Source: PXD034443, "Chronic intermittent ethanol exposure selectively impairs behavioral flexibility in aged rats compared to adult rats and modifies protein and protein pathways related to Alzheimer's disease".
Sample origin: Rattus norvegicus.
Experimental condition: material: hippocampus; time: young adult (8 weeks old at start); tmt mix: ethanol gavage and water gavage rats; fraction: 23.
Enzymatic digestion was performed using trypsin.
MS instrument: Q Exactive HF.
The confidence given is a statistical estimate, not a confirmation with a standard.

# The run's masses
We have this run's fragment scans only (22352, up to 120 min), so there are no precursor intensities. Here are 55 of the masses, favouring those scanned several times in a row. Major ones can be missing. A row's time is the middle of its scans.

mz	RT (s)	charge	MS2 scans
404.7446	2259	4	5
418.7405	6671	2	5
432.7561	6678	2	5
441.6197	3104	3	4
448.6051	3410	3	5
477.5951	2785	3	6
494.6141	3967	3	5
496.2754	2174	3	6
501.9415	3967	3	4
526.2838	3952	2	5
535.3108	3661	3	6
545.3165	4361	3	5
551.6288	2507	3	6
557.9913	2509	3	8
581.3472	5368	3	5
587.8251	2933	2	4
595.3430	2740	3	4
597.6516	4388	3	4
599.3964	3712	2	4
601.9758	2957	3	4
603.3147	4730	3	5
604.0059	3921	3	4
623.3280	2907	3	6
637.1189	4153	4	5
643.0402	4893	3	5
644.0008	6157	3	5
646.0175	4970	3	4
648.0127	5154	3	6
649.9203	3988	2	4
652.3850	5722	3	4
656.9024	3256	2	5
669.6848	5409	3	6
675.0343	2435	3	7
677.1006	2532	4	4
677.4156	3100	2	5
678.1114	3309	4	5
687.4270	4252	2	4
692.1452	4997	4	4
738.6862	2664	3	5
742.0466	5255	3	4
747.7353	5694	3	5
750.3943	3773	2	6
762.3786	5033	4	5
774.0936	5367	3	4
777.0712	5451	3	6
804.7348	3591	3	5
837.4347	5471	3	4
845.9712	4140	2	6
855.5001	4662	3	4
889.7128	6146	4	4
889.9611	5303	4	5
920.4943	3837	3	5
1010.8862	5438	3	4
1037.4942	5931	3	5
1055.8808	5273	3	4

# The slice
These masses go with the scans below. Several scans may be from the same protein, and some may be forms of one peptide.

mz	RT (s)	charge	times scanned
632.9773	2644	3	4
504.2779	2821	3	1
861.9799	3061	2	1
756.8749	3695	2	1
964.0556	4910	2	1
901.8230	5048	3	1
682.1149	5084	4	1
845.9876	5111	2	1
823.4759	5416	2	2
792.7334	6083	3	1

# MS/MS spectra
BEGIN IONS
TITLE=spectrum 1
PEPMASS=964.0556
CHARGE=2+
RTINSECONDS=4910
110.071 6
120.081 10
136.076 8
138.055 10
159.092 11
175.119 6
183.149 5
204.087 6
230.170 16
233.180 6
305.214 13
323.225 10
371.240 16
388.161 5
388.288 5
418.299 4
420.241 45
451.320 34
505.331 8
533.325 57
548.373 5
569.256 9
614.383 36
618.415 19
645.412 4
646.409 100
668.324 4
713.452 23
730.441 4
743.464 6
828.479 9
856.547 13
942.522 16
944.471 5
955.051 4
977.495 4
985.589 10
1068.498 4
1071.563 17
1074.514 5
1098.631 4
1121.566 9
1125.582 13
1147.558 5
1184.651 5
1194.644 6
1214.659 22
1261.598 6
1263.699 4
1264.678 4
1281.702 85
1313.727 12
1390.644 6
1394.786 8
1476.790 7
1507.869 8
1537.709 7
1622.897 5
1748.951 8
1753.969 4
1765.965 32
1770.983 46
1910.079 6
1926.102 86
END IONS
Ions assigned:
ion	m/z
b3	646.41
y8	1281.70
b2	533.33
b1	420.24
y2	614.38
y1	451.32
y3	713.45
b8	1214.66
a3	618.42
y6	1071.56
y5	942.52
cleaved tag	305.21
b5	856.55
b9	1313.73
b6	985.59
internal PIEND	569.26
y4	828.48
y9	1394.79
a2	505.33
imm(Y)	136.08
y10	1507.87
b10	1476.79
b4	743.46
y7	1184.65
internal PIENDV	668.32
y8-NH3	1264.68
y8-H2O	1263.70
precursor-H2O^2+	955.05
Best hit: (tmtpro)-DLLPIENDVYK(tmtpro)
ID confidence: 99%
Source protein: Syntaxin-binding protein 1 (Stxbp1, P61765)

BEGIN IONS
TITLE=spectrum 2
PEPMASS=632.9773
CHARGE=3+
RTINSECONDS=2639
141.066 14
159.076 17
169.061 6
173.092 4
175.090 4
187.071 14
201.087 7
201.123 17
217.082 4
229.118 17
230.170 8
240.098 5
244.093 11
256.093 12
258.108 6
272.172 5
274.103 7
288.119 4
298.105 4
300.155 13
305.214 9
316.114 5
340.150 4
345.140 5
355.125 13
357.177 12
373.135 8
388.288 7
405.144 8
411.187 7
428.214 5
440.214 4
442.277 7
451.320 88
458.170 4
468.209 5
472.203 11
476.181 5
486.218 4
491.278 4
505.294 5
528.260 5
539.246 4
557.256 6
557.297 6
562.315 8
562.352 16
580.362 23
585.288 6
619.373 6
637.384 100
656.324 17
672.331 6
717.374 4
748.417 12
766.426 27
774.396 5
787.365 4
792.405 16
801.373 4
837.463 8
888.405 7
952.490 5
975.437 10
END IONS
Ions assigned:
ion	m/z
y3	637.38
y1	451.32
y4	766.43
y2	580.36
b2	229.12
b6	656.32
internal GT	159.08
a2	201.12
y2-H2O	562.35
internal GT-H2O	141.07
internal DA	187.07
internal DLA	300.16
internal EQD-H2O	355.13
b3	357.18
y4-H2O	748.42
internal GTD-H2O	256.09
b4	472.20
internal QD	244.09
cleaved tag	305.21
y5	837.46
internal MGTD	405.14
internal EQD	373.14
internal AE	201.09
internal GTD	274.10
b5	585.29
y3-H2O	619.37
internal EQ	258.11
internal QDLA	428.21
internal EQ-H2O	240.10
y6	952.49
internal GTDA	345.14
internal DAE	316.11
internal DAE-H2O	298.11
b7	787.37
internal TD	217.08
internal AE-CO	173.09
b3-NH3	340.15
internal EQDL	486.22
internal TDA	288.12
Best hit: VEQDLAMGTDAEGEK(tmtpro)
ID confidence: 99%
Source protein: Syntaxin-binding protein 1 (Stxbp1, P61765)

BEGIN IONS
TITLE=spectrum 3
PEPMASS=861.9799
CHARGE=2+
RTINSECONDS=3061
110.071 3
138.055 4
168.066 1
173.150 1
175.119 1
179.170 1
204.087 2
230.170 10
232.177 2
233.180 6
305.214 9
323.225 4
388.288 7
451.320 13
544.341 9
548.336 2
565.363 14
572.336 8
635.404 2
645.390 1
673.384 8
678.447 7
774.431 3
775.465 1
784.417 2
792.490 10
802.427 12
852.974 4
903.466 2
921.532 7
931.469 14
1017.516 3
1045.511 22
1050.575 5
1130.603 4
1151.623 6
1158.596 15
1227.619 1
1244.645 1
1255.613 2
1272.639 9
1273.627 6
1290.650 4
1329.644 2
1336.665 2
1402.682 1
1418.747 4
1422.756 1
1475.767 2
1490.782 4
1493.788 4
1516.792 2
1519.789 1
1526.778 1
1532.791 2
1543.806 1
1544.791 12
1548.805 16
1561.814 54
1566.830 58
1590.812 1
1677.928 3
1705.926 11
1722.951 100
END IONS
Ions assigned:
ion	m/z
precursor	1722.95
b7	1045.51
b8	1158.60
b6	931.47
y2	565.36
y1	451.32
b5	802.43
y4	792.49
a3	544.34
cleaved tag	305.21
b9	1272.64
b3	572.34
b4	673.38
y3	678.45
y5	921.53
y7	1151.62
y6	1050.58
precursor-H2O^2+	852.97
a8	1130.60
a5	774.43
a7	1017.52
b9-NH3	1255.61
b5-H2O	784.42
y2-NH3	548.34
a9	1244.65
y4-NH3	775.47
a4	645.39
Best hit: (tmtpro)-N(-nh3)GITEENLNK(tmtpro)
ID confidence: 70%
Source protein: Syntaxin-binding protein 1 (Stxbp1, P61765), if the peptide is right

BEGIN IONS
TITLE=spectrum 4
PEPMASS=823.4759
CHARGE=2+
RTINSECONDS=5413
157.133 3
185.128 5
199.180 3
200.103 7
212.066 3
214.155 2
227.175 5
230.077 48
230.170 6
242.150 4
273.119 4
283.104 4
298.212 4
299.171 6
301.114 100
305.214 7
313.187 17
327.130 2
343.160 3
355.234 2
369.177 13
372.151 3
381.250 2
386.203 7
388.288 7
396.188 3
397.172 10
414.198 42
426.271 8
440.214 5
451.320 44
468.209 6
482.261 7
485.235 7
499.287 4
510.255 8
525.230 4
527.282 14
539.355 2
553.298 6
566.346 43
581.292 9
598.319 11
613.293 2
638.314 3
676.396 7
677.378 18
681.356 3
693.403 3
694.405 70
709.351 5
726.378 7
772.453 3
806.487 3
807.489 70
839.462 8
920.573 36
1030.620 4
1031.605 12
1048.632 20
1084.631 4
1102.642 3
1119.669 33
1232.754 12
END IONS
Ions assigned:
ion	m/z
b3	301.11
y4	807.49
y3	694.41
b2	230.08
y1	451.32
y2	566.35
b4	414.20
y5	920.57
y7	1119.67
y6	1048.63
y3-NH3	677.38
internal LAQ	313.19
b5	527.28
y8	1232.75
y6-NH3	1031.61
b6	598.32
b4-NH3	397.17
b6-NH3	581.29
b8	839.46
b5-NH3	510.26
internal LLAQ	426.27
internal AQ	200.10
a4	386.20
cleaved tag	305.21
b7	726.38
y3-H2O	676.40
internal NAL	299.17
b7-NH3	709.35
internal LL	227.18
internal AL	185.13
y6-H2O	1030.62
a3	273.12
b3-H2O	283.10
internal QL	242.15
a5	499.29
internal ALL	298.21
b4-H2O	396.19
internal LL-CO	199.18
y7-NH3	1102.64
b2-H2O	212.07
internal AL-CO	157.13
internal QL-CO	214.16
internal QLI	355.23
Best hit: DNALLAQLIQDK(tmtpro)
ID confidence: 99%
Source protein: Syntaxin-binding protein 1 (Stxbp1, P61765)

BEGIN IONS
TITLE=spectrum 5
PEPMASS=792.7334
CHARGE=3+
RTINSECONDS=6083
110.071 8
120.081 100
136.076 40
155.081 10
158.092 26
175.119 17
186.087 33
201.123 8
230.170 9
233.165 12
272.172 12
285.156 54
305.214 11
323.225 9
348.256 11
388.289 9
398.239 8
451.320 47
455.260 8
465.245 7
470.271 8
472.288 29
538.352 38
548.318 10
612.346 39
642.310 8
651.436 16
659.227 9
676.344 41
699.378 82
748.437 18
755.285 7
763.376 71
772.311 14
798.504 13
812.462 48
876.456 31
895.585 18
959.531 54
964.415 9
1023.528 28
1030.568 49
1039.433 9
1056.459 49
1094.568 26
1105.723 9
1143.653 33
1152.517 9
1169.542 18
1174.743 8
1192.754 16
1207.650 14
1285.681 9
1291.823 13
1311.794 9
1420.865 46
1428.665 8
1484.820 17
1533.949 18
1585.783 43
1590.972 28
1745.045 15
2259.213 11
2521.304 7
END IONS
Ions assigned:
ion	m/z
imm(F)	120.08
y7-CH4SO	699.38
y7	763.38
y9-CH4SO	959.53
b3	285.16
y10-CH4SO	1030.57
b10	1056.46
y8-CH4SO	812.46
y6	676.34
y6-CH4SO	612.35
y11-CH4SO	1143.65
b2	186.09
y8	876.46
y4	472.29
y9	1023.53
a2	158.09
y10	1094.57
b11	1169.54
y1	175.12
y11	1207.65
b10-NH3	1039.43
b11-NH3	1152.52
y4-NH3	455.26
b4	398.24
b6	642.31
Best hit: NAVLDEANNDILAFLSGM(ox)PVTR
ID confidence: 99%
Source protein: Diacylglycerol lipase-alpha (Dagla, Q5YLM1)

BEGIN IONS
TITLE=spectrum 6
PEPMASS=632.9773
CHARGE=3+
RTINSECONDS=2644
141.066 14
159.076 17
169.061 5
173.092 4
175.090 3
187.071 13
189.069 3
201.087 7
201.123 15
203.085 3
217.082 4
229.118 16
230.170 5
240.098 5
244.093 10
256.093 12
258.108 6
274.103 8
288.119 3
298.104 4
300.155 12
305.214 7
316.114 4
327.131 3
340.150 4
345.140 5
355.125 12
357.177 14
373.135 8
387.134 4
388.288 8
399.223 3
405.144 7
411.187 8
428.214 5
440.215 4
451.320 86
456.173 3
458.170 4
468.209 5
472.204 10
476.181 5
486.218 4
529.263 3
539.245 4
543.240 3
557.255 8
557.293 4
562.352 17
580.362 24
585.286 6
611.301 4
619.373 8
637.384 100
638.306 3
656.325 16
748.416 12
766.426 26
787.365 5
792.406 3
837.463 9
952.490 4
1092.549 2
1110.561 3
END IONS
Same precursor as scan 2 and at about the same time. The peaks in common include scan 2's b6, b7, y1, y2, y3, y4, y5 and y6.
Ions assigned:
ion	m/z
y3	637.38
y1	451.32
y4	766.43
y2	580.36
internal GT	159.08
y2-H2O	562.35
b2	229.12
b6	656.33
a2	201.12
b3	357.18
internal GT-H2O	141.07
internal DA	187.07
internal EQD-H2O	355.13
y4-H2O	748.42
internal GTD-H2O	256.09
internal DLA	300.16
internal QD	244.09
b4	472.20
y5	837.46
internal EQD	373.14
internal GTD	274.10
y3-H2O	619.37
internal MGTD	405.14
internal AE	201.09
cleaved tag	305.21
b5	585.29
internal EQ	258.11
internal QDLA	428.21
internal EQ-H2O	240.10
internal GTDA	345.14
b7	787.37
internal TD	217.08
y6	952.49
a5	557.29
internal AE-CO	173.09
b3-NH3	340.15
internal EQDL	486.22
internal DAE-H2O	298.10
internal DAE	316.11
internal TDA	288.12
internal MG	189.07
y8	1110.56
internal AM-CO	175.09
internal AM	203.09
y8-H2O	1092.55
Best hit: VEQDLAMGTDAEGEK(tmtpro)
ID confidence: 99%
Source protein: Syntaxin-binding protein 1 (Stxbp1, P61765)

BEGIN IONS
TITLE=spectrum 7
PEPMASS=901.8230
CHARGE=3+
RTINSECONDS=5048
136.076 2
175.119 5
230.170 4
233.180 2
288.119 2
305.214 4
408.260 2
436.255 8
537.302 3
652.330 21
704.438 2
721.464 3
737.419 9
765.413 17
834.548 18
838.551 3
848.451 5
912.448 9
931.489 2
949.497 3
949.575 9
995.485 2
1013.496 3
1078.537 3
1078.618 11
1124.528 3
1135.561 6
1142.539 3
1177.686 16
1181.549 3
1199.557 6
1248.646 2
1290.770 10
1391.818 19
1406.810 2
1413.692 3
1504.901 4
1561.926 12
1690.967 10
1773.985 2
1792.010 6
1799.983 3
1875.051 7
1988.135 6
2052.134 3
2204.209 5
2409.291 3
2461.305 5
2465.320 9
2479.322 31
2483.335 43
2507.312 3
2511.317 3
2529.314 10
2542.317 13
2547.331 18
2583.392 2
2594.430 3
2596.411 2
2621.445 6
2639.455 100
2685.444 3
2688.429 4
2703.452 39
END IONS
Ions assigned:
ion	m/z
precursor	2703.45
b3	652.33
y9	1391.82
y4	834.55
b4	765.41
y7	1177.69
y11	1561.93
y6	1078.62
y12	1690.97
y8	1290.77
b5	912.45
a4	737.42
y5	949.58
b1	436.26
y14-CH4SO	1875.05
y13	1792.01
b8	1199.56
y15-CH4SO	1988.14
b8-CH4SO	1135.56
b5-CH4SO	848.45
y17-CH4SO	2204.21
y1	175.12
y10	1504.90
cleaved tag	305.21
y3	721.46
b6	1013.50
b7	1142.54
b2	537.30
b17-H2O	2511.32
b7-H2O	1124.53
b7-CH4SO	1078.54
y15	2052.13
b6-CH4SO	949.50
b8-H2O	1181.55
b10	1413.69
y3-NH3	704.44
b6-H2O	995.49
b9-CH4SO	1248.65
internal TEG	288.12
a1	408.26
Best hit: (tmtpro)-MTDIM(ox)TEGITIVEDINK(tmtpro)R
ID confidence: 99%
Source protein: Syntaxin-binding protein 1 (Stxbp1, P61765)

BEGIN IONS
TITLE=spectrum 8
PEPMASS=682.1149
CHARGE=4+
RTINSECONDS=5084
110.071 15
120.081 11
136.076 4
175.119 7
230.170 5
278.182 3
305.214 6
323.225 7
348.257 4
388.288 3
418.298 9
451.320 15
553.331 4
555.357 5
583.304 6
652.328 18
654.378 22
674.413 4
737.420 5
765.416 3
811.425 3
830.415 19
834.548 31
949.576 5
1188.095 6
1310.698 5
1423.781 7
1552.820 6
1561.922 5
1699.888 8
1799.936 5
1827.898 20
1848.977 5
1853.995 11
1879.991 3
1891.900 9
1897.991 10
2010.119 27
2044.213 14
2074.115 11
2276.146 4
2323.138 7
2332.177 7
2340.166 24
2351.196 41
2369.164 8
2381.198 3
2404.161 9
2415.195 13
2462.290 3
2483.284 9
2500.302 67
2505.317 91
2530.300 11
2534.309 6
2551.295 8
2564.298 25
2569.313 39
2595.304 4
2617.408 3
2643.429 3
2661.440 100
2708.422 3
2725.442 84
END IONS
Ions assigned:
ion	m/z
precursor	2725.44
y4	834.55
y15-CH4SO	2010.12
b14-CH4SO	1827.90
b3	652.33
y15	2074.12
b14	1891.90
y1	175.12
cleaved tag	305.21
b17-NH3	2534.31
y5	949.58
a4	737.42
y11	1561.92
b4	765.42
Best hit: (tmtpro)-MTDIM(ox)TEGITIVEDINK(tmtpro)R with a sodium ion in place of a proton (+21.982 Da) (unlocalised)
ID confidence: 40%
Source protein: Syntaxin-binding protein 1 (Stxbp1, P61765), if the peptide is right

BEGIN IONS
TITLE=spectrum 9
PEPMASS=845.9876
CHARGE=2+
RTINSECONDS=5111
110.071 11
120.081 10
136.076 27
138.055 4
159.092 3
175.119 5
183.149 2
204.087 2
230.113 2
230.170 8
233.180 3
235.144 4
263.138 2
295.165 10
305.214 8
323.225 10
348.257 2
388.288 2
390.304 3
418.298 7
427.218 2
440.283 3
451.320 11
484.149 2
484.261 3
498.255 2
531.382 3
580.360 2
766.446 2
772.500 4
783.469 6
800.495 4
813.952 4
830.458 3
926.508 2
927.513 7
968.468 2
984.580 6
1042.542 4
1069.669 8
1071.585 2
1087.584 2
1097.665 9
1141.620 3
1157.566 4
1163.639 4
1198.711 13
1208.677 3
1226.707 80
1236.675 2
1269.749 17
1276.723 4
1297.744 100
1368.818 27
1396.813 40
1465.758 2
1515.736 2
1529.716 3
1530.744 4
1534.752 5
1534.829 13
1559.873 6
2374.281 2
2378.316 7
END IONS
Ions assigned:
ion	m/z
b9	1297.74
b8	1226.71
b10	1396.81
a10	1368.82
imm(Y)	136.08
a9	1269.75
a8	1198.71
y2	295.17
b7	1097.67
a7	1069.67
cleaved tag	305.21
b4-NH3	783.47
b6	984.58
b11	1559.87
b4	800.50
internal VY-CO	235.14
a4	772.50
internal PSLE	427.22
internal VY	263.14
internal PSLEA	498.26
Best hit: (tmtpro)-REPLPSLEAVYL
ID confidence: 99%
Source protein: Syntaxin-binding protein 1 (Stxbp1, P61765)

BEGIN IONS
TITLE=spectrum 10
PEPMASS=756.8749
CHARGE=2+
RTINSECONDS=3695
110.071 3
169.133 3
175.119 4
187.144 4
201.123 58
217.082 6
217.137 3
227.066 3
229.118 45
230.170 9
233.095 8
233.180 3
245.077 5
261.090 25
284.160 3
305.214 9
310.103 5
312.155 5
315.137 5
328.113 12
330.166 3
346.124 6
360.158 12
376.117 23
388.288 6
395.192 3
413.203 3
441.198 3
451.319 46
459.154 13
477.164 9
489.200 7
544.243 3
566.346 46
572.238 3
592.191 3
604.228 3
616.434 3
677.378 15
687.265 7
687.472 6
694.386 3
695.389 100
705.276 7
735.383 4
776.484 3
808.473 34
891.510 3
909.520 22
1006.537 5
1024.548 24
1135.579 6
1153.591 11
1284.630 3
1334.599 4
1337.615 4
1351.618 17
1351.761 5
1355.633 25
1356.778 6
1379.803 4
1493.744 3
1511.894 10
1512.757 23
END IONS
Ions assigned:
ion	m/z
y3	695.39
a2	201.12
y1	451.32
y2	566.35
b2	229.12
y4	808.47
internal ME	261.09
y6	1024.55
internal MED	376.12
y5	909.52
y3-H2O	677.38
b3	360.16
internal EDT-H2O	328.11
y7	1153.59
internal MEDT	477.16
cleaved tag	305.21
internal ME-CO	233.10
b6-H2O	687.27
b6	705.28
b4	489.20
internal DT	217.08
internal EDT	346.12
y7-H2O	1135.58
internal DTI-H2O	312.16
y6-H2O	1006.54
internal ED	245.08
y8	1284.63
internal DTI	330.17
y5-H2O	891.51
internal ED-H2O	227.07
b5	604.23
Best hit: DIMEDTIEDK(tmtpro)
ID confidence: 99%
Source protein: Syntaxin-binding protein 1 (Stxbp1, P61765)

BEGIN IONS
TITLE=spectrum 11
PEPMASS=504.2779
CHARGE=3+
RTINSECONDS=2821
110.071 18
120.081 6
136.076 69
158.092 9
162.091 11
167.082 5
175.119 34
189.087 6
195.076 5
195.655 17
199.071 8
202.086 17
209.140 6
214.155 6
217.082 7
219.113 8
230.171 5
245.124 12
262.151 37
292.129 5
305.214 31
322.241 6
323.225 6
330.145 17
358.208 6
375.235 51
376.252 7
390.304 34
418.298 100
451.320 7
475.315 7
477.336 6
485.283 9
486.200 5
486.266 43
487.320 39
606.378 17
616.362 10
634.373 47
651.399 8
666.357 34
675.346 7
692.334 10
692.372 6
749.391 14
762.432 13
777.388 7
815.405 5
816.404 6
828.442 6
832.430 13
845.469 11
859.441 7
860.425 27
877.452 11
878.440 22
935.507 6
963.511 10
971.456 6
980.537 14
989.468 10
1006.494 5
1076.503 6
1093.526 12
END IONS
Ions assigned: nothing assigned
Best hit: no confident match

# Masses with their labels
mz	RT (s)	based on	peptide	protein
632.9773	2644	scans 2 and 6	VEQDLAMGTDAEGEK(tmtpro)	Stxbp1
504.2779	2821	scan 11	unknown	-
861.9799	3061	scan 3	(tmtpro)-N(-nh3)GITEENLNK(tmtpro) (uncertain)	Stxbp1, if the peptide is right
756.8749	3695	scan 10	DIMEDTIEDK(tmtpro)	Stxbp1
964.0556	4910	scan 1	(tmtpro)-DLLPIENDVYK(tmtpro)	Stxbp1
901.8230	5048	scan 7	(tmtpro)-MTDIM(ox)TEGITIVEDINK(tmtpro)R	Stxbp1
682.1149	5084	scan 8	(tmtpro)-MTDIM(ox)TEGITIVEDINK(tmtpro)R and a sodium ion in place of a proton (+21.982 Da), position not fixed by the fragments (only a guess)	Stxbp1, if the peptide is right
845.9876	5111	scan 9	(tmtpro)-REPLPSLEAVYL	Stxbp1
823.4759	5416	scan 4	DNALLAQLIQDK(tmtpro)	Stxbp1
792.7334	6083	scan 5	NAVLDEANNDILAFLSGM(ox)PVTR	Dagla

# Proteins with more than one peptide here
- Scans 1, 2, 4, 6, 7, 9 and 10: 6 peptides of Syntaxin-binding protein 1 (Stxbp1, P61765). These scans cover residues 47-76, 197-208, 255-265, 368-382 and 484-493 of its 594 residues. Scans 3 and 8 may belong here too.